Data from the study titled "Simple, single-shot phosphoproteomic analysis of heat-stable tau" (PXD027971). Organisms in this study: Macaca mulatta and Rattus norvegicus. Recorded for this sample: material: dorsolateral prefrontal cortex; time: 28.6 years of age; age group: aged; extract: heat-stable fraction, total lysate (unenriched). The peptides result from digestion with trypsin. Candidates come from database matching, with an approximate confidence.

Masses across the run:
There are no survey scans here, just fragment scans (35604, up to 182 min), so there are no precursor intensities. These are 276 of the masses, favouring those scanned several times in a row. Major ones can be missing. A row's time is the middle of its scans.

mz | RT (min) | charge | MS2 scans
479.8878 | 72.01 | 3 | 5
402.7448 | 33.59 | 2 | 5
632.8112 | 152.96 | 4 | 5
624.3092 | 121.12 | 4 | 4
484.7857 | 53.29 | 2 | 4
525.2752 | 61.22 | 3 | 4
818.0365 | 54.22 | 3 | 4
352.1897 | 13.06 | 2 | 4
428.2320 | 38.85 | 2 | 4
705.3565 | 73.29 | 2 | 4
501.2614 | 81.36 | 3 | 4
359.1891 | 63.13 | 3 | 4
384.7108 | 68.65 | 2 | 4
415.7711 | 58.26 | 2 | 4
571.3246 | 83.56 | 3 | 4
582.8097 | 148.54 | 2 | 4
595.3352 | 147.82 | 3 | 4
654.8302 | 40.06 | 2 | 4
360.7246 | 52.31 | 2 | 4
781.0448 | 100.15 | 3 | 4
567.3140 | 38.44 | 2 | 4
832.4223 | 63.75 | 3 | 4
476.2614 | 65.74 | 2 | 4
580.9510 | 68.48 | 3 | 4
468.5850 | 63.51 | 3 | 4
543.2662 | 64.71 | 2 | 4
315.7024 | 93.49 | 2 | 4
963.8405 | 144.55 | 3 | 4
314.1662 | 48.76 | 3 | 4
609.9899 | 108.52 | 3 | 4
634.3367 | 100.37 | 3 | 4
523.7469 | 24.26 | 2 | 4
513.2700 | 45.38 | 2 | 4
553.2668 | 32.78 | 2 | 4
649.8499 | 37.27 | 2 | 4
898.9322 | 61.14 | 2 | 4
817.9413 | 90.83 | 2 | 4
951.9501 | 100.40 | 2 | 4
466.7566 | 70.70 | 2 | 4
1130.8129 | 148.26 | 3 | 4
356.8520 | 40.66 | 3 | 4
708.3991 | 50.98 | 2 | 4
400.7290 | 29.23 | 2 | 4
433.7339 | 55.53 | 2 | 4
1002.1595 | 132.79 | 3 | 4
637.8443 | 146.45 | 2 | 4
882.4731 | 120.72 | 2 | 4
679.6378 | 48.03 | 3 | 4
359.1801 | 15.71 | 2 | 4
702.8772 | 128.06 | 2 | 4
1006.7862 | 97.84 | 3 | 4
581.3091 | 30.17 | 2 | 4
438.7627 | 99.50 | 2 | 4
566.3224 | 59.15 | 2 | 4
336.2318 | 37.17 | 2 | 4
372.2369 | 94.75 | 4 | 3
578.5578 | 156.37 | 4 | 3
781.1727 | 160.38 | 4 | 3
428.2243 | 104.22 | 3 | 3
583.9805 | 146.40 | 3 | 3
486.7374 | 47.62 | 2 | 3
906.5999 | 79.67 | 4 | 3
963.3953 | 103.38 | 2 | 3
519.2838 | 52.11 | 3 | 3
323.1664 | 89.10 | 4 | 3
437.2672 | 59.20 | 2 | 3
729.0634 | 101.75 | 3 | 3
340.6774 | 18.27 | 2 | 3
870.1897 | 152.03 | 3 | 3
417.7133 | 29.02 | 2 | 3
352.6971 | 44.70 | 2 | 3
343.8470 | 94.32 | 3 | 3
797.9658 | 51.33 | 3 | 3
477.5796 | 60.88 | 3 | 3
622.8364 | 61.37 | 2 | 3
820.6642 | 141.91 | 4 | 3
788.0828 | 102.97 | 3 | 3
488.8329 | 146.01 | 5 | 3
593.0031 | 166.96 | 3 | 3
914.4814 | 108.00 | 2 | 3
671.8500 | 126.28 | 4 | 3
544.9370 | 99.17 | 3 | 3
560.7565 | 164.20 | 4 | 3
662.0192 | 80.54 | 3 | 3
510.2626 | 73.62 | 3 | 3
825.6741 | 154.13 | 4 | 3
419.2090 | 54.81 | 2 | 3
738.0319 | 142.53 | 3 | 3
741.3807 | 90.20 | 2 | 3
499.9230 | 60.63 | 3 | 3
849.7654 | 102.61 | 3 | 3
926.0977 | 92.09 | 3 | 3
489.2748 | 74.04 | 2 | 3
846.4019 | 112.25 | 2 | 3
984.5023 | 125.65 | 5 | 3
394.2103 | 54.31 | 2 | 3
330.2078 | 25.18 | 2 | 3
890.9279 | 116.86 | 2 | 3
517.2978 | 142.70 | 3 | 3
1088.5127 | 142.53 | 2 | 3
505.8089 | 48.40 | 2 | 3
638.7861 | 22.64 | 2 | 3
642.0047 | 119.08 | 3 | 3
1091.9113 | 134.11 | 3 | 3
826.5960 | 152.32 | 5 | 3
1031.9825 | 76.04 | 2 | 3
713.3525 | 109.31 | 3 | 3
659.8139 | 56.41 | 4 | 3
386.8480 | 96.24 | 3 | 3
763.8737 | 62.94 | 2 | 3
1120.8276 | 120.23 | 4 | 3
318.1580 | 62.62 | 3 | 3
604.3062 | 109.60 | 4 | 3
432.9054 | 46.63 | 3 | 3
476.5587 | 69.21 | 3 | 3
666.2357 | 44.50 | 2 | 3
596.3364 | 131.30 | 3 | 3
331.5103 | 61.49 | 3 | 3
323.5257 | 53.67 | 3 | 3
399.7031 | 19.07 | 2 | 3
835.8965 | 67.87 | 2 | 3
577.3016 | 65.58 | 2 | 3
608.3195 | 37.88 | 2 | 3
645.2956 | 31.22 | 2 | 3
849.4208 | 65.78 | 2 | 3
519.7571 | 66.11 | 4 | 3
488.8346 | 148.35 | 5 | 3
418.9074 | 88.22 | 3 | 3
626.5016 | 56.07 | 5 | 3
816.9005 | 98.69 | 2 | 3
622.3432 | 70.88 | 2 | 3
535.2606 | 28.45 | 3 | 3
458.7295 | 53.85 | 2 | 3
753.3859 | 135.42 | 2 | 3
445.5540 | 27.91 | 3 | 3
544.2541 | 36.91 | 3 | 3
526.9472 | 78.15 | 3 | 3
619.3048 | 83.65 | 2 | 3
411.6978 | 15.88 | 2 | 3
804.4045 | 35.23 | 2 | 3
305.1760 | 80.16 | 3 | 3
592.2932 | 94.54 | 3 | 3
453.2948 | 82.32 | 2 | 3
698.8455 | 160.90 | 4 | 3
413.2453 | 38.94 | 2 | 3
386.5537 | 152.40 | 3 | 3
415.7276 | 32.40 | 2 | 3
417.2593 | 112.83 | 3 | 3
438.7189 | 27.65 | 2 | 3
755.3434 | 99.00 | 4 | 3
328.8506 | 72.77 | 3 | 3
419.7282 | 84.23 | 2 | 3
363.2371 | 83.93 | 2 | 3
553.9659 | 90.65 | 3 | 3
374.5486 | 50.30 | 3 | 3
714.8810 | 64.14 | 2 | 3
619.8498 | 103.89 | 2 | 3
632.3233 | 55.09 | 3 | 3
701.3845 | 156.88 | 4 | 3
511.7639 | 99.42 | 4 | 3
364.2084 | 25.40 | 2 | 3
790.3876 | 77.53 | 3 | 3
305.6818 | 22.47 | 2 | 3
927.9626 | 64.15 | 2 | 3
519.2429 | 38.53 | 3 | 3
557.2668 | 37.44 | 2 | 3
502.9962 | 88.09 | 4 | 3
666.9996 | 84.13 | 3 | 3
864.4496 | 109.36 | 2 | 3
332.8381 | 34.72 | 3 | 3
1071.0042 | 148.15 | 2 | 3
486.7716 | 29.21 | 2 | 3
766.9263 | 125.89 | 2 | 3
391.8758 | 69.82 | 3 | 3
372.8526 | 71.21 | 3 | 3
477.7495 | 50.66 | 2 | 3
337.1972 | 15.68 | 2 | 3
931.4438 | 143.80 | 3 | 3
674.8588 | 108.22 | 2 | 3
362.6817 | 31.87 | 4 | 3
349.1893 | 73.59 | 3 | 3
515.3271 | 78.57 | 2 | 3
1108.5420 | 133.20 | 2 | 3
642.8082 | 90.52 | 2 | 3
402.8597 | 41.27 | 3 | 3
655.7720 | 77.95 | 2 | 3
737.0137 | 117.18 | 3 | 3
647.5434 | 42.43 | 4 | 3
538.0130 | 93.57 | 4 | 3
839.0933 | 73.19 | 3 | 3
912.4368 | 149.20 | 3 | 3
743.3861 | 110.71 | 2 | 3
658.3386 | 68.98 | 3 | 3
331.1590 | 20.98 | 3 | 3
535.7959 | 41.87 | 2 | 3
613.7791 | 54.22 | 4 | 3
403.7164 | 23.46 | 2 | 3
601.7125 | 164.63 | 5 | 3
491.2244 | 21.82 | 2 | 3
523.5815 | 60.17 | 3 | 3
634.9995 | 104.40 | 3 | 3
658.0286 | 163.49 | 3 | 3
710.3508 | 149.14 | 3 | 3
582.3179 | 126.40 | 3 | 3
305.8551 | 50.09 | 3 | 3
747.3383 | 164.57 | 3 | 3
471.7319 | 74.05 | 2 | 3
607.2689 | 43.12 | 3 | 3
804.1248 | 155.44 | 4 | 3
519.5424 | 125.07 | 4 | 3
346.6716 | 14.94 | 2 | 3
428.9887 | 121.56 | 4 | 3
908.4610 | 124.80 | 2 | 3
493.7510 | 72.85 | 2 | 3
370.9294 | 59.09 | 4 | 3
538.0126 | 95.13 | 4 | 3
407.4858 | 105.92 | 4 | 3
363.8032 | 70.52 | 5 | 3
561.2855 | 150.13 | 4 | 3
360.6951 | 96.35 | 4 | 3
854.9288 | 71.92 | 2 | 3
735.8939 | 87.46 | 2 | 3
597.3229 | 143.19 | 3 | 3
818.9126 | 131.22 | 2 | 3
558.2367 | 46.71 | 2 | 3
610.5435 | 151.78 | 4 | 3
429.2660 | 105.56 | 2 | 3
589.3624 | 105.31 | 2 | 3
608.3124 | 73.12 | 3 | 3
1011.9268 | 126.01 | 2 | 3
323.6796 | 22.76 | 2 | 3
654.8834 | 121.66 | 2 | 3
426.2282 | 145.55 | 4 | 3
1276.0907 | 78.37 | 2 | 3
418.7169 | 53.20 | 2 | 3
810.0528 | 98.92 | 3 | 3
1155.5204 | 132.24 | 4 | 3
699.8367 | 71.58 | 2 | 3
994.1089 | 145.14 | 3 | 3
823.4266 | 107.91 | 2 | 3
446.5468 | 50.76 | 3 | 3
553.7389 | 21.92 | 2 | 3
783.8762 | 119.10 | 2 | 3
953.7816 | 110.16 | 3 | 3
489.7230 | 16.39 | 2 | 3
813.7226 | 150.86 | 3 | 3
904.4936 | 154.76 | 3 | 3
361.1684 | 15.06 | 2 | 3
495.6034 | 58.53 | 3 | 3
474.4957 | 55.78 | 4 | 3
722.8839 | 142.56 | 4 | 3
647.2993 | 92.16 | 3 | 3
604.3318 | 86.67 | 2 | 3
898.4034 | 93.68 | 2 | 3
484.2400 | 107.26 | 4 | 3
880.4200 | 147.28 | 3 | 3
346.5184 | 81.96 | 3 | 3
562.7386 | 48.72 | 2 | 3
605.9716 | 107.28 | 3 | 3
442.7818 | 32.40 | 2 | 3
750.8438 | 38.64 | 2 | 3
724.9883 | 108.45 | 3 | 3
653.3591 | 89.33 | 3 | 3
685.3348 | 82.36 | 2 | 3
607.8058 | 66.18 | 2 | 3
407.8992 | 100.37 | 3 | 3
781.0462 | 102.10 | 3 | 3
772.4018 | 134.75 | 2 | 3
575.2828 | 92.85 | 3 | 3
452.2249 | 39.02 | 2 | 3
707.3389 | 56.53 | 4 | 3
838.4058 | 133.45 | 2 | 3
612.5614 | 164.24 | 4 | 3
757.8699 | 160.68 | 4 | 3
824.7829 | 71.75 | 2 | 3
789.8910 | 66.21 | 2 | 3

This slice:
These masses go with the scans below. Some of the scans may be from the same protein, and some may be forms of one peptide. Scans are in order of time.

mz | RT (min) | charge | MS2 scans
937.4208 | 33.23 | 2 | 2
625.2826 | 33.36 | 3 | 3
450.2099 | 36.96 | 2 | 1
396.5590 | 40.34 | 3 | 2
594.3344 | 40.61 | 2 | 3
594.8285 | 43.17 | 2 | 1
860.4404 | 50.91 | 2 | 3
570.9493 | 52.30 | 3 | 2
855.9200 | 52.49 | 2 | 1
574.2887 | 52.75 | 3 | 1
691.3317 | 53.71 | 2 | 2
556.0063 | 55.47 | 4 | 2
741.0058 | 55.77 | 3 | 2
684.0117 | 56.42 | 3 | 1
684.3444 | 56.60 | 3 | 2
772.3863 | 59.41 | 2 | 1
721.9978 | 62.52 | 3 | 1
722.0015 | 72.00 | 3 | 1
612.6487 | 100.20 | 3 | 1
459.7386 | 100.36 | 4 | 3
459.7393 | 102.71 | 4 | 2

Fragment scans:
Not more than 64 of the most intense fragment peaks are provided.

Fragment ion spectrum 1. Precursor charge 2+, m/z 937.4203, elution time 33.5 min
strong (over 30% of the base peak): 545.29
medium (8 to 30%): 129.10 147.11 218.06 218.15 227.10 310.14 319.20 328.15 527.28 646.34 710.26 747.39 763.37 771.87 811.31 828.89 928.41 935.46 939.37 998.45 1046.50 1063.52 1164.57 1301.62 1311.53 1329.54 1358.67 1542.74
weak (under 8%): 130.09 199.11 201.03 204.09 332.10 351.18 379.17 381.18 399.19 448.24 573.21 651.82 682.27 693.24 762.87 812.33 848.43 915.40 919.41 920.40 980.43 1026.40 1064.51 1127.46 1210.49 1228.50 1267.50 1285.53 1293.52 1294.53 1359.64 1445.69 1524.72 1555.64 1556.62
Peak assignments: 129.10 [y1-H2O]; 130.09 [y1-NH3]; 147.11 [y1]; 199.11 [internal-TP]; 218.06 [b2]; 218.15 [y2]; 227.10 [internal-PE]; 310.14 [internal-TPE-H2O]; 319.20 [y3]; 328.15 [internal-TPE]; 332.10 [b3]; 379.17 [internal-PSGH]; 399.19 [internal-PETA]; 448.24 [y4]; 527.28 [y5-H2O]; 545.29 [y5]; 573.21 [b6]; 646.34 [y6]; 682.27 [a7]; 693.24 [b7-NH3]; 710.26 [b7]; 747.39 [y7]; 762.87 [y15-H2O^2+]; 763.37 [y15-NH3^2+]; 771.87 [y15^2+]; 811.31 [b8]; 828.89 [y16^2+]; 848.43 [y8]; 928.41 [precursor-H2O^2+]; 935.46 [y9]; 939.37 [b9]; 1026.40 [b10]; 1046.50 [y10-NH3]; 1063.52 [y10]; 1127.46 [b11]; 1164.57 [y11]; 1210.49 [b12-H2O]; 1228.50 [b12]; 1301.62 [y12]; 1311.53 [b13-H2O]; 1329.54 [b13]; 1445.69 [y14]; 1524.72 [y15-H2O]; 1542.74 [y15]; 1555.64 [b15]
Proposed peptides: {"GC(cam)NPSGHTQSTTTPETAK": 0.99}

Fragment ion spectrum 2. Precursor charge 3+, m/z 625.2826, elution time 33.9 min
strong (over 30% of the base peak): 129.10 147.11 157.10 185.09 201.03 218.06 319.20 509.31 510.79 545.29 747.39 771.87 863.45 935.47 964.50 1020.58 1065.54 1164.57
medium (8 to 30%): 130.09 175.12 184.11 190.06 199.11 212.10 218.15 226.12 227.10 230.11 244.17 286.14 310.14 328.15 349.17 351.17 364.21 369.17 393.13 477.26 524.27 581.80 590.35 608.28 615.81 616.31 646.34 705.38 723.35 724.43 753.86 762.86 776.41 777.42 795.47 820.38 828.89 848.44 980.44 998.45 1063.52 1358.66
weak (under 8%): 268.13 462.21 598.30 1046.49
The same neutral mass as scan 1, at another charge and at about the same time. Recurring here: scan 1's y6, y7, y8, y9, y10, y11, y15^2+ and y16^2+.
Peak assignments: 129.10 [y1-H2O]; 130.09 [y1-NH3]; 147.11 [y1]; 190.06 [a2]; 218.06 [b2]; 218.15 [y2]; 310.14 [internal-TPE-H2O]; 319.20 [y3]; 328.15 [internal-TPE]; 545.29 [y5]; 608.28 [internal-PSGHTQ]; 646.34 [y6]; 723.35 [y14^2+]; 747.39 [y7]; 762.86 [y15-H2O^2+]; 771.87 [y15^2+]; 820.38 [y16-NH3^2+]; 828.89 [y16^2+]; 848.44 [y8]; 935.47 [y9]; 1046.49 [y10-NH3]; 1063.52 [y10]; 1164.57 [y11]; 1358.66 [y13]
Proposed peptides: {"GC(cam)NPSGHTQSTTTPETAK": 0.99}
Probable co-eluting peptide: SPTTSADLKSDK (2+, m/z 625.32): 185.09 [b2]; 286.14 [b3]; 349.17 [y3]; 477.26 [y4]; 590.35 [y5]; 776.41 [y7]; 863.45 [y8]; 964.50 [y9]; 1065.54 [y10]

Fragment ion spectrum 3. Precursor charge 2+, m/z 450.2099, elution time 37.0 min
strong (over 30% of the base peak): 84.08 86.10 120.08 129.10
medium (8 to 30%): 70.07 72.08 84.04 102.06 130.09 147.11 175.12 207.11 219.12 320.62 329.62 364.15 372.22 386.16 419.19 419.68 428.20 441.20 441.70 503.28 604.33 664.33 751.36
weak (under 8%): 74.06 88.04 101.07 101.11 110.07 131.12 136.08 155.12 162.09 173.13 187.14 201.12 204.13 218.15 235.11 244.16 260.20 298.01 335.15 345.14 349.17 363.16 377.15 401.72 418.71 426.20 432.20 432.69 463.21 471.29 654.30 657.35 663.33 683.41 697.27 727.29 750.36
Peak assignments: 70.07 [P immonium]; 72.08 [V immonium]; 84.04 [a1]; 84.08 [K-NH3 immonium]; 88.04 [D immonium]; 101.07 [Q immonium]; 101.11 [K immonium]; 129.10 [y1-H2O]; 130.09 [y1-NH3]; 147.11 [y1]; 204.13 [y2]; 372.22 [y4]; 441.20 [precursor-H2O^2+]; 441.70 [precursor-NH3^2+]; 471.29 [y5]
Proposed peptides: {"(pyro)-QSDDVPAGK": 0.99}

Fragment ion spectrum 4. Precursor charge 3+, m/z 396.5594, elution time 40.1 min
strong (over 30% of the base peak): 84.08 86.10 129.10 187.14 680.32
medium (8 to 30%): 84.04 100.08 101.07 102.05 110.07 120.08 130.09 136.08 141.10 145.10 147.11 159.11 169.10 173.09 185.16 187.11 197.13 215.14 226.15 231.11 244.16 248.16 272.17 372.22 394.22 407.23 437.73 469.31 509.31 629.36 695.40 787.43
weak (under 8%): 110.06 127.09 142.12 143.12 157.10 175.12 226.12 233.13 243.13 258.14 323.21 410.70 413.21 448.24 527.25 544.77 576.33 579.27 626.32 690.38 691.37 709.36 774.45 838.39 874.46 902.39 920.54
Peak assignments: 84.04 [E-H2O immonium]; 84.08 [K-NH3 immonium]; 86.10 [L/I immonium]; 102.05 [E immonium]; 129.10 [y1-H2O]; 130.09 [y1-NH3]; 147.11 [y1]; 187.14 [a2]; 197.13 [b2-H2O]; 215.14 [b2]; 248.16 [y2]; 394.22 [y7^2+]; 437.73 [y8^2+]; 448.24 [y4]; 576.33 [y5]; 690.38 [y6]; 787.43 [y7]; 874.46 [y8]
Proposed peptides: {"TLVSPNKAETK": 0.99}

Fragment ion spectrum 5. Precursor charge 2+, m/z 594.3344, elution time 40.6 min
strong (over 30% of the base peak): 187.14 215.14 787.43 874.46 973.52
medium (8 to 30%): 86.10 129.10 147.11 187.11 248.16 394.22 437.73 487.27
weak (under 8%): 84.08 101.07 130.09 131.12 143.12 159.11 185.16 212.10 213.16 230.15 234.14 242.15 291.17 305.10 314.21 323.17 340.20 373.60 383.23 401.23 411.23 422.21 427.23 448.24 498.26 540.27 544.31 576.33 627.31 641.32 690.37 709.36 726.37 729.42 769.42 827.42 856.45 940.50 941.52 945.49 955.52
Same neutral mass as scan 4, in a different charge state. The peaks in common include scan 4's y2, y4, y5, y6, y7, y7^2+, y8 and y8^2+.
Peak assignments: 84.08 [K-NH3 immonium]; 86.10 [L/I immonium]; 129.10 [y1-H2O]; 130.09 [y1-NH3]; 147.11 [y1]; 159.11 [internal-VS-CO]; 185.16 [internal-LV-CO]; 187.11 [internal-VS]; 187.14 [a2]; 212.10 [internal-PN]; 213.16 [internal-LV]; 215.14 [b2]; 230.15 [y2-H2O]; 248.16 [y2]; 314.21 [b3]; 340.20 [internal-PNK]; 383.23 [b4-H2O]; 394.22 [y7^2+]; 401.23 [b4]; 411.23 [internal-PNKA]; 427.23 [internal-SPNK]; 437.73 [y8^2+]; 448.24 [y4]; 487.27 [y9^2+]; 540.27 [internal-PNKAE]; 576.33 [y5]; 641.32 [internal-PNKAET]; 690.37 [y6]; 769.42 [y7-H2O]; 787.43 [y7]; 856.45 [y8-H2O]; 874.46 [y8]; 940.50 [b9]; 955.52 [y9-H2O]; 973.52 [y9]
Proposed peptides: {"TLVSPNKAETK": 0.99}

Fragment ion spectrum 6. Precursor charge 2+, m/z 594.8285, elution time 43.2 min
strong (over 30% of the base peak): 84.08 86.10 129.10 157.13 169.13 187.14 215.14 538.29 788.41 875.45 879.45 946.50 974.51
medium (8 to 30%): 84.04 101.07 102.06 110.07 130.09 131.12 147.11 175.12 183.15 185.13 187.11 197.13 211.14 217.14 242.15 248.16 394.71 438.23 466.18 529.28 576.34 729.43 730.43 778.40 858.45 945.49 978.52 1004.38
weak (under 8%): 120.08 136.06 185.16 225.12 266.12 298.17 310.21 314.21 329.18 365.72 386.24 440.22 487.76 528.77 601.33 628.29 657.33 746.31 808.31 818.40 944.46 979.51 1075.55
Relative to scan 4, the neutral mass is about 0.99 Da heavier. Recurring here: scan 4's b2, y1, y2 and y5. Moved by the same mass, divided by the ion's charge: scan 4's y7 to 788.41, y7^2+ to 394.71, y8 to 875.45, y8^2+ to 438.23.
Peak assignments: 84.04 [E-H2O immonium]; 84.08 [K-NH3 immonium]; 86.10 [L/I immonium]; 102.06 [E immonium]; 129.10 [y1-H2O]; 130.09 [y1-NH3]; 147.11 [y1]; 187.14 [a2]; 197.13 [b2-H2O]; 215.14 [b2]; 248.16 [y2]; 314.21 [b3]; 329.18 [internal-KAE]; 394.71 [y7^2+]; 438.23 [y8^2+]; 487.76 [y9^2+]; 576.34 [y5]; 788.41 [y7]; 875.45 [y8]; 974.51 [y9]
Proposed peptides: {"TLVSPN(deam)KAETK": 0.95}

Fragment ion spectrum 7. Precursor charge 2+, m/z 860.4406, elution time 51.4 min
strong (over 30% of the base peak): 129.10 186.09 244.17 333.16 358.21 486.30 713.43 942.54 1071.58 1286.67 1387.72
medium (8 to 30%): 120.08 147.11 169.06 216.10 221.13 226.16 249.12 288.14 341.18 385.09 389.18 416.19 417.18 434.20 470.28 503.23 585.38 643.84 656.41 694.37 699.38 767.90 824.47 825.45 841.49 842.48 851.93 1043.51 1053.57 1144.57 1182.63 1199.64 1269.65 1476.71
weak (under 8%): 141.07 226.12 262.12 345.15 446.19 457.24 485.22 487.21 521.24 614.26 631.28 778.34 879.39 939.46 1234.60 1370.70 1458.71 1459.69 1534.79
Peak assignments: 120.08 [F immonium]; 129.10 [y1-H2O]; 147.11 [y1]; 169.06 [b2-NH3]; 186.09 [b2]; 216.10 [internal-SQ]; 221.13 [internal-FT-CO]; 226.16 [y2-H2O]; 244.17 [y2]; 249.12 [internal-FT]; 262.12 [internal-NF]; 333.16 [b3]; 341.18 [y3-NH3]; 358.21 [y3]; 416.19 [b4-H2O]; 417.18 [b4-NH3]; 434.20 [b4]; 486.30 [y4]; 503.23 [b5-H2O]; 521.24 [b5]; 585.38 [y5]; 631.28 [b6-H2O]; 643.84 [y12^2+]; 656.41 [y6]; 694.37 [y13^2+]; 713.43 [y7]; 767.90 [y14^2+]; 778.34 [b7]; 824.47 [y8-NH3]; 841.49 [y8]; 851.93 [precursor-NH3^2+]; 879.39 [b8]; 942.54 [y9]; 1053.57 [y10-H2O]; 1071.58 [y10]; 1182.63 [y11-NH3]; 1199.64 [y11]; 1269.65 [y12-NH3]; 1286.67 [y12]; 1370.70 [y13-NH3]; 1387.72 [y13]; 1458.71 [b14-H2O]; 1459.69 [b14-NH3]; 1476.71 [b14]; 1534.79 [y14]
Proposed peptides: {"ANFTSQETQGAVKNPK": 0.99}

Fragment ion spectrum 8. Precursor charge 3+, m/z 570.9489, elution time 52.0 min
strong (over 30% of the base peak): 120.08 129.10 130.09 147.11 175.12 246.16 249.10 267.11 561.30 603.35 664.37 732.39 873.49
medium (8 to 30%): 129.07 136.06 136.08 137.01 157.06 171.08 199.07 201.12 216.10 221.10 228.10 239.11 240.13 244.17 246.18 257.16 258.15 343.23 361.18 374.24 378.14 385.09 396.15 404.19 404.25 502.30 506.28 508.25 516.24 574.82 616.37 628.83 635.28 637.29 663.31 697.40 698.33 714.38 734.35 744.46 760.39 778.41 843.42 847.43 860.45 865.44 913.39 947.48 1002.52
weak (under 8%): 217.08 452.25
Peak assignments: 120.08 [F immonium]; 129.10 [y1-H2O]; 130.09 [y1-NH3]; 147.11 [y1]; 246.18 [y2]; 374.24 [y4]; 502.30 [y5]; 516.24 [b5]; 603.35 [y6]; 663.31 [b6]; 714.38 [y7-H2O]; 732.39 [y7]; 843.42 [y8-NH3]; 860.45 [y8]; 947.48 [y9]
Proposed peptides: {"SDKANFTSQETQGAVK": 0.99}

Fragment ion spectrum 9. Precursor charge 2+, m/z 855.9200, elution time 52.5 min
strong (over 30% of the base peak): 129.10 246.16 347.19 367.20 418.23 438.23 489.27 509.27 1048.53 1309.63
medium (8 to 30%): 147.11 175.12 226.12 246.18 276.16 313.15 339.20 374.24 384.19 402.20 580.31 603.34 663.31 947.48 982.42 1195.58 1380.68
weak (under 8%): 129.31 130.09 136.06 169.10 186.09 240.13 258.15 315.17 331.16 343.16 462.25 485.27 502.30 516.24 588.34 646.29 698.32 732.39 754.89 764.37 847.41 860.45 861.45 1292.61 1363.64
The same neutral mass as scan 8, at another charge and at about the same time. Shared peaks include that scan's y1, y2, y4, y5, y6, y7, y8 and y9.
Peak assignments: 129.10 [y1-H2O]; 130.09 [y1-NH3]; 147.11 [y1]; 246.18 [y2]; 313.15 [b3-H2O]; 315.17 [internal-DKA]; 331.16 [b3]; 374.24 [y4]; 384.19 [b4-H2O]; 402.20 [b4]; 485.27 [y5-NH3]; 502.30 [y5]; 516.24 [b5]; 603.34 [y6]; 646.29 [b6-NH3]; 663.31 [b6]; 732.39 [y7]; 754.89 [y14^2+]; 764.37 [b7]; 847.41 [precursor-NH3^2+]; 860.45 [y8]; 861.45 [y8 isotope]; 947.48 [y9]; 1048.53 [y10]; 1195.58 [y11]; 1292.61 [y12-NH3]; 1309.63 [y12]; 1363.64 [y13-NH3]; 1380.68 [y13]
Proposed peptides: {"SDKANFTSQETQGAVK": 0.99}

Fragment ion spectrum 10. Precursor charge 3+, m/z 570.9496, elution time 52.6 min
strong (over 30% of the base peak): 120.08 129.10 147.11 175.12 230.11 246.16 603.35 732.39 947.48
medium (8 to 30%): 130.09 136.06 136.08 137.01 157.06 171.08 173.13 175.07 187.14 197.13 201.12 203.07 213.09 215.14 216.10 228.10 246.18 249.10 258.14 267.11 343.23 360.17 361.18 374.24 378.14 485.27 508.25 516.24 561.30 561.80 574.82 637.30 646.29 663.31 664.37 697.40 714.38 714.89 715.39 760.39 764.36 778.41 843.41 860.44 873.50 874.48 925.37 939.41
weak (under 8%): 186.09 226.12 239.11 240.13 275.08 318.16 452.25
Same neutral mass as scan 9, at another charge and at about the same time. Recurring here: that scan's b7, y1, y2, y4, y6, y7, y8 and y9.
Peak assignments: 120.08 [F immonium]; 129.10 [y1-H2O]; 130.09 [y1-NH3]; 147.11 [y1]; 175.07 [a2]; 203.07 [b2]; 246.18 [y2]; 374.24 [y4]; 485.27 [y5-NH3]; 516.24 [b5]; 603.35 [y6]; 646.29 [b6-NH3]; 663.31 [b6]; 714.38 [y7-H2O]; 732.39 [y7]; 764.36 [b7]; 860.44 [y8]; 947.48 [y9]
Proposed peptides: {"SDKANFTSQETQGAVK": 0.99}

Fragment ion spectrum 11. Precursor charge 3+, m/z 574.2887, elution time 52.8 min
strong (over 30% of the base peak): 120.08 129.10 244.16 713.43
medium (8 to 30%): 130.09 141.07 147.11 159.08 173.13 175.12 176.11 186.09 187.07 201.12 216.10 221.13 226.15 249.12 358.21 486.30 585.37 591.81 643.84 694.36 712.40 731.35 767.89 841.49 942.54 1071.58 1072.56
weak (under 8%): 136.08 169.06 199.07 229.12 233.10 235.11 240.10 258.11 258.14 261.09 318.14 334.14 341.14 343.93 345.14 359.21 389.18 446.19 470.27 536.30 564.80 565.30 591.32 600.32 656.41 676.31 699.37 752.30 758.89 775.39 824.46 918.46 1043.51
Against scan 7, the neutral mass is about 0.98 Da heavier. The peaks in common include that scan's y6, y7, y8, y9, y10, y12^2+, y13^2+ and y14^2+. Moved by the same mass: scan 7's b2 to 187.07, b3 to 334.14.
Peak assignments: 120.08 [F immonium]; 129.10 [y1-H2O]; 130.09 [y1-NH3]; 147.11 [y1]; 159.08 [a2]; 169.06 [b2-H2O]; 186.09 [internal-QG]; 187.07 [b2]; 216.10 [internal-SQ]; 221.13 [internal-FT-CO]; 226.15 [y2-H2O]; 240.10 [internal-QE-H2O]; 244.16 [y2]; 249.12 [internal-FT]; 258.11 [internal-QE]; 334.14 [b3]; 345.14 [internal-SQE]; 358.21 [y3]; 446.19 [internal-TSQE]; 486.30 [y4]; 536.30 [y10^2+]; 585.37 [y5]; 591.32 [y11-H2O^2+]; 591.81 [y11-NH3^2+]; 600.32 [y11^2+]; 643.84 [y12^2+]; 656.41 [y6]; 694.36 [y13^2+]; 713.43 [y7]; 758.89 [y14-H2O^2+]; 767.89 [y14^2+]; 824.46 [y8-NH3]; 841.49 [y8]; 942.54 [y9]; 1071.58 [y10]
Proposed peptides: {"AN(deam)FTSQETQGAVKNPK": 0.95}

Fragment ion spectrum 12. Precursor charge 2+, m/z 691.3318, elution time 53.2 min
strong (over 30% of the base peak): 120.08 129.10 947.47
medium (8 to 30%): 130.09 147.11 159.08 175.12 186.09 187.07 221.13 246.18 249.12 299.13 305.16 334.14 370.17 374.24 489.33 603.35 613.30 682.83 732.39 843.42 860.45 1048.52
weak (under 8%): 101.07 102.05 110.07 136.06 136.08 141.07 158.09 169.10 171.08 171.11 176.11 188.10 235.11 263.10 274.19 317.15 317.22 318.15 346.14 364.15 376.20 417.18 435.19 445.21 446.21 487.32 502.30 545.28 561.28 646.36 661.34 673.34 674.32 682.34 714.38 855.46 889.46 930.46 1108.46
Against scan 11, the neutral mass is about 339.20 Da lighter. Recurring here: that scan's b2, b3 and y1. Moved by the same mass: that scan's y5 to 246.18 (y2 here), y6 to 317.22 (y3 here), y7 to 374.24 (y4 here), y8 to 502.30 (y5 here), y9 to 603.35 (y6 here).
Peak assignments: 101.07 [Q immonium]; 102.05 [E immonium]; 120.08 [F immonium]; 129.10 [y1-H2O]; 130.09 [y1-NH3]; 147.11 [y1]; 158.09 [internal-QG-CO]; 159.08 [a2]; 171.11 [internal-AV]; 186.09 [internal-QG]; 187.07 [b2]; 221.13 [internal-FT-CO]; 235.11 [internal-N(deam)F-CO]; 246.18 [y2]; 249.12 [internal-FT]; 263.10 [internal-N(deam)F]; 317.22 [y3]; 334.14 [b3]; 346.14 [internal-N(deam)FT-H2O]; 364.15 [internal-N(deam)FT]; 374.24 [y4]; 417.18 [b4-H2O]; 435.19 [b4]; 502.30 [y5]; 603.35 [y6]; 714.38 [y7-H2O]; 732.39 [y7]; 843.42 [y8-NH3]; 860.45 [y8]; 930.46 [y9-NH3]; 947.47 [y9]; 1048.52 [y10]
Proposed peptides: {"AN(deam)FTSQETQGAVK": 0.98}

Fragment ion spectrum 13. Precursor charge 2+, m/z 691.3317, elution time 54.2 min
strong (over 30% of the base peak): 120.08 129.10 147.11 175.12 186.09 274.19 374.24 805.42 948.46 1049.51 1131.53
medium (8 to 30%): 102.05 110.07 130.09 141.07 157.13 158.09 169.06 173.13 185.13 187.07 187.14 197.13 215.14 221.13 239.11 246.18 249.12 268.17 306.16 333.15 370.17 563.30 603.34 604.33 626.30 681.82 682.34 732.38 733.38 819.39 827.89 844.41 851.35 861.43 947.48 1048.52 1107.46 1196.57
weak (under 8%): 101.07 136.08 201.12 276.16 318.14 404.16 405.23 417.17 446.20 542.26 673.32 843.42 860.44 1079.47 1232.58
The same precursor as scan 12. A modification may sit on another residue here, which would move the fragments between the two sites. Recurring here: scan 12's y1, y2, y4, y6 and y7.
Peak assignments: 101.07 [Q immonium]; 102.05 [E immonium]; 120.08 [F immonium]; 129.10 [y1-H2O]; 130.09 [y1-NH3]; 147.11 [y1]; 158.09 [a2]; 169.06 [b2-NH3]; 186.09 [b2]; 221.13 [internal-FT-CO]; 246.18 [y2]; 249.12 [internal-FT]; 333.15 [b3]; 374.24 [y4]; 417.17 [b4-NH3]; 603.34 [y6]; 732.38 [y7]; 843.42 [y8-H2O]; 861.43 [y8]; 948.46 [y9]; 1049.51 [y10]; 1196.57 [y11]
Proposed peptides: {"ANFTSQ(deam)ETQGAVK": 0.50, "ANFTSQETQ(deam)GAVK": 0.45}

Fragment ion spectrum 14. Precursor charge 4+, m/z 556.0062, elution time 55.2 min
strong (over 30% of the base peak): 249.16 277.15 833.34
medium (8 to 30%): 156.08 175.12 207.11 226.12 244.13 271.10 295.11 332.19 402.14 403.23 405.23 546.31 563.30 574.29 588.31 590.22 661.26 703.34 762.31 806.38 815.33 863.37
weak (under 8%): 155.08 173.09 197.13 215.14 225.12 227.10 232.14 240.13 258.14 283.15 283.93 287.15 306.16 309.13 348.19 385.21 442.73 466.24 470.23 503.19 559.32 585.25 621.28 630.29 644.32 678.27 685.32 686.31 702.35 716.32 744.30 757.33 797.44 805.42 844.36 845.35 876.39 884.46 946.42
Peak assignments: 226.12 [b2-H2O]; 227.10 [b2-NH3]; 244.13 [b2]; 258.14 [y2-NH3]; 332.19 [y3]; 403.23 [y4]; 470.23 [b4]; 585.25 [b5]; 588.31 [y6]; 621.28 [b12-H2O^2+]; 630.29 [b12^2+]; 685.32 [y7-H2O]; 703.34 [y7]; 757.33 [b7]; 844.36 [b8]; 845.35 [y8-H2O]; 863.37 [y8]; 876.39 [y17^2+]
Proposed peptides: {"KDPEDTASKAESVC(cam)DGQAGQK": 0.99}

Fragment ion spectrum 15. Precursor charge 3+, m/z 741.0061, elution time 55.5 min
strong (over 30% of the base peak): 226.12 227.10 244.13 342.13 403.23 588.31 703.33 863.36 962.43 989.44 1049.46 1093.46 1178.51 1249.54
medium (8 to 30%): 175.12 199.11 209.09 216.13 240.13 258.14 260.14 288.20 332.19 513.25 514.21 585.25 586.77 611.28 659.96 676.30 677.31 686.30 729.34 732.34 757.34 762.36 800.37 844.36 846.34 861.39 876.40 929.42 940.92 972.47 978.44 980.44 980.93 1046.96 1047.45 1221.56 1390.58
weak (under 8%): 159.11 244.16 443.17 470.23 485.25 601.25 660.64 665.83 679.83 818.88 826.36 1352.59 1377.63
Same neutral mass as scan 14, in a different charge state and at about the same time. Shared peaks include that scan's b7, b8, y3, y4, y6, y7, y8 and y17^2+.
Peak assignments: 216.13 [a2]; 226.12 [b2-H2O]; 227.10 [b2-NH3]; 244.13 [b2]; 258.14 [y2-NH3]; 332.19 [y3]; 342.13 [internal-DPE]; 403.23 [y4]; 443.17 [internal-PEDT]; 470.23 [b4]; 513.25 [b10-H2O^2+]; 514.21 [internal-PEDTA]; 585.25 [b5]; 586.77 [b11^2+]; 588.31 [y6]; 601.25 [internal-PEDTAS]; 659.96 [y19^3+]; 679.83 [b13^2+]; 686.30 [b6]; 703.33 [y7]; 729.34 [a7]; 757.34 [b7]; 818.88 [y16^2+]; 826.36 [b8-H2O]; 844.36 [b8]; 846.34 [y8-NH3]; 863.36 [y8]; 876.40 [y17^2+]; 940.92 [y18^2+]; 962.43 [y9]; 972.47 [b9]; 980.44 [y19-H2O^2+]; 980.93 [y19-NH3^2+]; 989.44 [y19^2+]; 1046.96 [y20^2+]; 1049.46 [y10]; 1178.51 [y11]; 1249.54 [y12]; 1377.63 [y13]
Proposed peptides: {"KDPEDTASKAESVC(cam)DGQAGQK": 0.99}

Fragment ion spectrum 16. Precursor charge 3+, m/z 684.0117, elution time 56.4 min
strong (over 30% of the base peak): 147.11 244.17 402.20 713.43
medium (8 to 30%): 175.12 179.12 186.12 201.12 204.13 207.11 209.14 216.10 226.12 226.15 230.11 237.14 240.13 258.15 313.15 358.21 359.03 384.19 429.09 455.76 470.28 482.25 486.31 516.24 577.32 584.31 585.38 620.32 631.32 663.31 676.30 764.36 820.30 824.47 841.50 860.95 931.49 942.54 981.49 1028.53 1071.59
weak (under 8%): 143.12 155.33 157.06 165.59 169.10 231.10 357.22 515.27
Compared with scan 7, the neutral mass is about 330.15 Da heavier. Recurring here: that scan's y2, y3, y4, y5, y7, y8, y9 and y10. Shifted by that mass: scan 7's b2 to 516.24 (b5 here), b3 to 663.31 (b6 here), b4 to 764.36 (b7 here).
Peak assignments: 147.11 [y1]; 216.10 [internal-SQ]; 226.15 [y2-H2O]; 230.11 [internal-TQ]; 231.10 [internal-ET]; 244.17 [y2]; 313.15 [b3-H2O]; 357.22 [y7^2+]; 358.21 [y3]; 384.19 [b4-H2O]; 402.20 [b4]; 486.31 [y4]; 516.24 [b5]; 585.38 [y5]; 663.31 [b6]; 713.43 [y7]; 764.36 [b7]; 824.47 [y8-NH3]; 841.50 [y8]; 942.54 [y9]; 1071.59 [y10]
Proposed peptides: {"SDKANFTSQETQGAVKNPK": 0.99}

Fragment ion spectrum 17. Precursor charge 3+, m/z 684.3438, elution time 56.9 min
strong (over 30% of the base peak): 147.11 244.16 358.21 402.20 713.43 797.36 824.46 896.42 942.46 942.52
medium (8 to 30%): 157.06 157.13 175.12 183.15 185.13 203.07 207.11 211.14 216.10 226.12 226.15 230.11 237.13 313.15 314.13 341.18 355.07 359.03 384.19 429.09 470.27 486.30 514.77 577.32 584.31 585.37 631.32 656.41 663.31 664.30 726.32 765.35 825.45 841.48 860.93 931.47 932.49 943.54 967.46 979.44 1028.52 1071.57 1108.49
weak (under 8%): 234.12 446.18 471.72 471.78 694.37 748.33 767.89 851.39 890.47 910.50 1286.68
Peak assignments: 147.11 [y1]; 203.07 [b2]; 216.10 [internal-SQ]; 226.15 [y2-H2O]; 230.11 [internal-TQ]; 244.16 [y2]; 313.15 [b3-H2O]; 314.13 [b3-NH3]; 341.18 [y3-NH3]; 358.21 [y3]; 384.19 [b4-H2O]; 402.20 [b4]; 446.18 [internal-TSQE]; 471.78 [y9^2+]; 486.30 [y4]; 585.37 [y5]; 656.41 [y6]; 663.31 [b6]; 694.37 [y13^2+]; 713.43 [y7]; 767.89 [y14^2+]; 824.46 [y8-NH3]; 841.48 [y8]; 851.39 [b8]; 942.52 [y9]; 979.44 [b9]; 1071.57 [y10]; 1108.49 [b10]; 1286.68 [y12]
Proposed peptides: {"SDKANFTSQETQGAVKNPK with an M+1 precursor": 0.99}

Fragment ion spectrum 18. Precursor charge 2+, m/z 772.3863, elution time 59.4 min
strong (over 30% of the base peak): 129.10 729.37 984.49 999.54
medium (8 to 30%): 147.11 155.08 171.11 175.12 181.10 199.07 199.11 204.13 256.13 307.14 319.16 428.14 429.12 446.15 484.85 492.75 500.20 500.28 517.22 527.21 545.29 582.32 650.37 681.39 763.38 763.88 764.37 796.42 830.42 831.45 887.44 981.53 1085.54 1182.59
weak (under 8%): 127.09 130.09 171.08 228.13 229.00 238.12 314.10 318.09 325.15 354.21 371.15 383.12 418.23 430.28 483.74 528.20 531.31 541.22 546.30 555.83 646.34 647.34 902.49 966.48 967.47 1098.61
Peak assignments: 129.10 [y1-H2O]; 130.09 [y1-NH3]; 147.11 [y1]; 199.07 [b2-NH3]; 204.13 [y2]; 314.10 [b3-NH3]; 318.09 [internal-SDD]; 319.16 [y3]; 354.21 [internal-PAGK]; 418.23 [y4]; 428.14 [b4-H2O]; 429.12 [b4-NH3]; 446.15 [b4]; 500.28 [y10^2+]; 527.21 [b5-H2O]; 531.31 [y5]; 582.32 [internal-PAGKDI]; 646.34 [y6]; 763.38 [precursor-H2O^2+]; 831.45 [y8]; 902.49 [y9]; 981.53 [y10-H2O]; 999.54 [y10]; 1098.61 [y11]
Proposed peptides: {"QSDDVPAGKDIVDGK": 0.99}
Probable co-eluting peptide: DTSGPTPGTPSPAMAR (2+, m/z 771.86): 175.12 [y1]; 545.29 [y5]; 729.37 [y7]; 830.42 [y8]; 887.44 [y9]; 984.49 [y10]; 1085.54 [y11]; 1182.59 [y12]

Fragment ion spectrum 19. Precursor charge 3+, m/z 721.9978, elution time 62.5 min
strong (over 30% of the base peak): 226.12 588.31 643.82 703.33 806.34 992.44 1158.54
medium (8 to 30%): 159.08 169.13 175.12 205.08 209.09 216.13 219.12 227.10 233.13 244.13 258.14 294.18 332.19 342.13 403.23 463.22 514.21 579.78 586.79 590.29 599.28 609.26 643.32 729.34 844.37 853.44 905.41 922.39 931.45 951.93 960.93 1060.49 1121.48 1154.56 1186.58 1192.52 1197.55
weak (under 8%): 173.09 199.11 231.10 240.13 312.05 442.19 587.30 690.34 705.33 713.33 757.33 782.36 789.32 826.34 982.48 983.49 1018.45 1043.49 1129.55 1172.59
Against scan 14, the neutral mass is about 57.02 Da lighter. Shared peaks include scan 14's b2, b7, b8, y3, y4, y6 and y7. Shifted by that mass: scan 14's y8 to 806.34.
Peak assignments: 159.08 [internal-AS]; 173.09 [internal-TA]; 216.13 [a2]; 226.12 [b2-H2O]; 227.10 [b2-NH3]; 244.13 [b2]; 258.14 [y2-NH3]; 332.19 [y3]; 342.13 [internal-DPE]; 403.23 [y4]; 514.21 [internal-PEDTA]; 588.31 [y6]; 703.33 [y7]; 729.34 [a7]; 757.33 [b7]; 789.32 [y8-NH3]; 806.34 [y8]; 844.37 [b8]; 905.41 [y9]; 951.93 [y19-H2O^2+]; 960.93 [y19^2+]; 992.44 [y10]; 1018.45 [y20^2+]; 1043.49 [b10]; 1121.48 [y11]; 1192.52 [y12]
Proposed peptides: {"KDPEDTASKAESVCDGQAGQK": 0.99}

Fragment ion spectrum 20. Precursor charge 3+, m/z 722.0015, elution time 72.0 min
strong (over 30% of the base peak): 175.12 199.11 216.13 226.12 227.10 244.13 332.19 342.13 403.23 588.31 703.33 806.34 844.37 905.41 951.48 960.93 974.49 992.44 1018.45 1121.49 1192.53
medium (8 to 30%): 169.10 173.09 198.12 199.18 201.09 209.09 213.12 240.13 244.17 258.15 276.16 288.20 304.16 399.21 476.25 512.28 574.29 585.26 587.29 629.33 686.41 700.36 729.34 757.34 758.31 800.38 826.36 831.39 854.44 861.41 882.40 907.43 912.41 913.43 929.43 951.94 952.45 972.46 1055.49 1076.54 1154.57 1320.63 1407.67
Same precursor as scan 19, but 9 min later. The peaks in common include that scan's y7, y8, y9, y10, y11, y12, y19^2+ and y20^2+.
Peak assignments: 173.09 [internal-TA]; 201.09 [internal-AE]; 216.13 [a2]; 226.12 [b2-H2O]; 227.10 [b2-NH3]; 244.13 [b2]; 258.15 [y2-NH3]; 332.19 [y3]; 342.13 [internal-DPE]; 403.23 [y4]; 585.26 [b5]; 588.31 [y6]; 703.33 [y7]; 729.34 [a7]; 757.34 [b7]; 806.34 [y8]; 826.36 [b8-H2O]; 844.37 [b8]; 905.41 [y9]; 912.41 [y18^2+]; 951.94 [y19-H2O^2+]; 960.93 [y19^2+]; 972.46 [b9]; 992.44 [y10]; 1018.45 [y20^2+]; 1121.49 [y11]; 1192.53 [y12]; 1320.63 [y13]; 1407.67 [y14]
Proposed peptides: {"KDPEDTASKAESVCDGQAGQK": 0.99}

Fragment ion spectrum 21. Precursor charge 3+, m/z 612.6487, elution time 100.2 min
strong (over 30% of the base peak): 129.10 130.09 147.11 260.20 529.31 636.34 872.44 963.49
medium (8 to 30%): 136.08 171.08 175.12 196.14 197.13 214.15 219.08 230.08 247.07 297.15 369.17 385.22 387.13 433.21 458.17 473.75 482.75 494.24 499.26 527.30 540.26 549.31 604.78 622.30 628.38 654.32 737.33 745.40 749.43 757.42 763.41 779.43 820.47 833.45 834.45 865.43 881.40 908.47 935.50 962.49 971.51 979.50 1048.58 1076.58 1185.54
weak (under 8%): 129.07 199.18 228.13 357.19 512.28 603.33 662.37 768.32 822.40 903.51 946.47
Peak assignments: 175.12 [y1]; 357.19 [b3]; 369.17 [b6^2+]; 433.21 [b7^2+]; 473.75 [b8-H2O^2+]; 482.75 [b8^2+]; 494.24 [b4]; 512.28 [y5-NH3]; 529.31 [y5]; 540.26 [b9^2+]; 604.78 [b10^2+]; 622.30 [b5]; 628.38 [y6]; 654.32 [b11^2+]; 737.33 [b6]; 757.42 [y7]; 865.43 [b7]; 872.44 [y8]; 946.47 [b8-H2O]; 971.51 [y9]
Proposed peptides: {"RAEHQDKVDEVPGLSR": 0.99}

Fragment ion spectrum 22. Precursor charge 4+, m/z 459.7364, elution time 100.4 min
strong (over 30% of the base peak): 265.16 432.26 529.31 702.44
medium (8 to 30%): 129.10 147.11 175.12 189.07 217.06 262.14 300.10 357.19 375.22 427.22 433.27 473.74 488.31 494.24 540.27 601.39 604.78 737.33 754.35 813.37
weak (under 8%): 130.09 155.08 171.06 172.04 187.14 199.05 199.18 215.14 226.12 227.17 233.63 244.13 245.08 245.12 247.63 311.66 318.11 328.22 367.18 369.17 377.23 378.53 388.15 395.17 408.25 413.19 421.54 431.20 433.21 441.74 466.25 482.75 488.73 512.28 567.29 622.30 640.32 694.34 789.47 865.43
The same neutral mass as scan 21, at another charge and at about the same time. The peaks in common include that scan's b6^2+, b7, b7^2+, b8^2+, b9^2+, b10^2+, y1 and y5.
Peak assignments: 155.08 [internal-PG]; 175.12 [y1]; 244.13 [internal-DK]; 245.08 [internal-DE]; 245.12 [y2-NH3]; 247.63 [b4^2+]; 265.16 [y5^2+]; 311.66 [b5^2+]; 357.19 [b3]; 369.17 [b6^2+]; 432.26 [y4]; 433.21 [b7^2+]; 466.25 [a4]; 473.74 [b8-H2O^2+]; 482.75 [b8^2+]; 494.24 [b4]; 512.28 [y5-NH3]; 529.31 [y5]; 540.27 [b9^2+]; 604.78 [b10^2+]; 622.30 [b5]; 694.34 [b12-NH3^2+]; 737.33 [b6]; 865.43 [b7]
Proposed peptides: {"RAEHQDKVDEVPGLSR": 0.90}

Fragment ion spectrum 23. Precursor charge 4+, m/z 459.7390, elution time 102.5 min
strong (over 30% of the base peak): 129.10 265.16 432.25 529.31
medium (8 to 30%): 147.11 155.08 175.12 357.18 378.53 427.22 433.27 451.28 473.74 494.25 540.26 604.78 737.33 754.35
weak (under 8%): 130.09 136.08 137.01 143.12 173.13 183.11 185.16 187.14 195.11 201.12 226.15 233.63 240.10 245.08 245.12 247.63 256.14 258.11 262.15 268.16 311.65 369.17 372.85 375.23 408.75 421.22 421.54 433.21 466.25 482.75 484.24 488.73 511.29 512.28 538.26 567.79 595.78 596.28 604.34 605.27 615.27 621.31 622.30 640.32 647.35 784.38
The same neutral mass as scan 21, at another charge, but 2 min later. Recurring here: scan 21's b6, b6^2+, b7^2+, b8^2+, b9^2+, b10^2+, y1 and y5.
Peak assignments: 155.08 [internal-PG]; 173.13 [internal-LS-CO]; 175.12 [y1]; 183.11 [internal-LS-H2O]; 201.12 [internal-LS]; 245.08 [internal-DE]; 245.12 [y2-NH3]; 247.63 [b4^2+]; 262.15 [y2]; 265.16 [y5^2+]; 268.16 [internal-PGL]; 311.65 [b5^2+]; 357.18 [b3]; 369.17 [b6^2+]; 375.23 [y3]; 432.25 [y4]; 433.21 [b7^2+]; 473.74 [b8-H2O^2+]; 482.75 [b8^2+]; 494.25 [b4]; 511.29 [y5-H2O]; 512.28 [y5-NH3]; 529.31 [y5]; 540.26 [b9^2+]; 595.78 [b10-H2O^2+]; 596.28 [b10-NH3^2+]; 604.78 [b10^2+]; 605.27 [b5-NH3]; 622.30 [b5]; 737.33 [b6]
Proposed peptides: {"RAEHQDKVDEVPGLSR": 0.99}

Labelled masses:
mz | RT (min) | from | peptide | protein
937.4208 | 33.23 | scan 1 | GC(cam)NPSGHTQSTTTPETAK | Brain enriched myelin associated protein 1 (G7N4H9)
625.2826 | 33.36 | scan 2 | GC(cam)NPSGHTQSTTTPETAK | Brain enriched myelin associated protein 1 (G7N4H9)
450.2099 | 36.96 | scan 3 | (pyro)-QSDDVPAGK | Brain enriched myelin associated protein 1 (G7N4H9)
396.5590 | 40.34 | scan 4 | TLVSPNKAETK | Brain enriched myelin associated protein 1 (G7N4H9)
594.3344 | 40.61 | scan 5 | TLVSPNKAETK | Brain enriched myelin associated protein 1 (G7N4H9)
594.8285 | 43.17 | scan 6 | TLVSPN(deam)KAETK | Brain enriched myelin associated protein 1 (G7N4H9)
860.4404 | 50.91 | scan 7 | ANFTSQETQGAVKNPK | Brain enriched myelin associated protein 1 (G7N4H9)
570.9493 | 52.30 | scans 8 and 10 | SDKANFTSQETQGAVK | Brain enriched myelin associated protein 1 (G7N4H9)
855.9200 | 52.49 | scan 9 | SDKANFTSQETQGAVK | Brain enriched myelin associated protein 1 (G7N4H9)
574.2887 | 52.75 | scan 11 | AN(deam)FTSQETQGAVKNPK | Brain enriched myelin associated protein 1 (G7N4H9)
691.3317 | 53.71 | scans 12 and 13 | AN(deam)FTSQETQGAVK | Brain enriched myelin associated protein 1 (G7N4H9)
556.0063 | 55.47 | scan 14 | KDPEDTASKAESVC(cam)DGQAGQK | Brain enriched myelin associated protein 1 (G7N4H9)
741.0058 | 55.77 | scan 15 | KDPEDTASKAESVC(cam)DGQAGQK | Brain enriched myelin associated protein 1 (G7N4H9)
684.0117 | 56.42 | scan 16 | SDKANFTSQETQGAVKNPK | Brain enriched myelin associated protein 1 (G7N4H9)
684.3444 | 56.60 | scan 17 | SDKANFTSQETQGAVKNPK with an M+1 precursor | Brain enriched myelin associated protein 1 (G7N4H9)
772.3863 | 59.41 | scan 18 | QSDDVPAGKDIVDGK | Brain enriched myelin associated protein 1 (G7N4H9)
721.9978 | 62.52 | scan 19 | KDPEDTASKAESVCDGQAGQK | Brain enriched myelin associated protein 1 (G7N4H9)
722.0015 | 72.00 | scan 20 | KDPEDTASKAESVCDGQAGQK | Brain enriched myelin associated protein 1 (G7N4H9)
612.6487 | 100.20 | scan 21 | RAEHQDKVDEVPGLSR | Brain enriched myelin associated protein 1 (G7N4H9)
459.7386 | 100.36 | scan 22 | RAEHQDKVDEVPGLSR | Brain enriched myelin associated protein 1 (G7N4H9)
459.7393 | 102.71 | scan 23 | RAEHQDKVDEVPGLSR | Brain enriched myelin associated protein 1 (G7N4H9)

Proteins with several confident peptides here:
- Scans 1, 2, 3, 4, 5, 6, 7, 8, 9, 10, 11, 12, 13, 14, 15, 16, 17, 18, 19, 20, 21, 22 and 23: 10 peptides of Brain enriched myelin associated protein 1 (EGK_02280, G7N4H9). These scans cover residues 217-247, 293-324 and 368-404 of its 614 residues.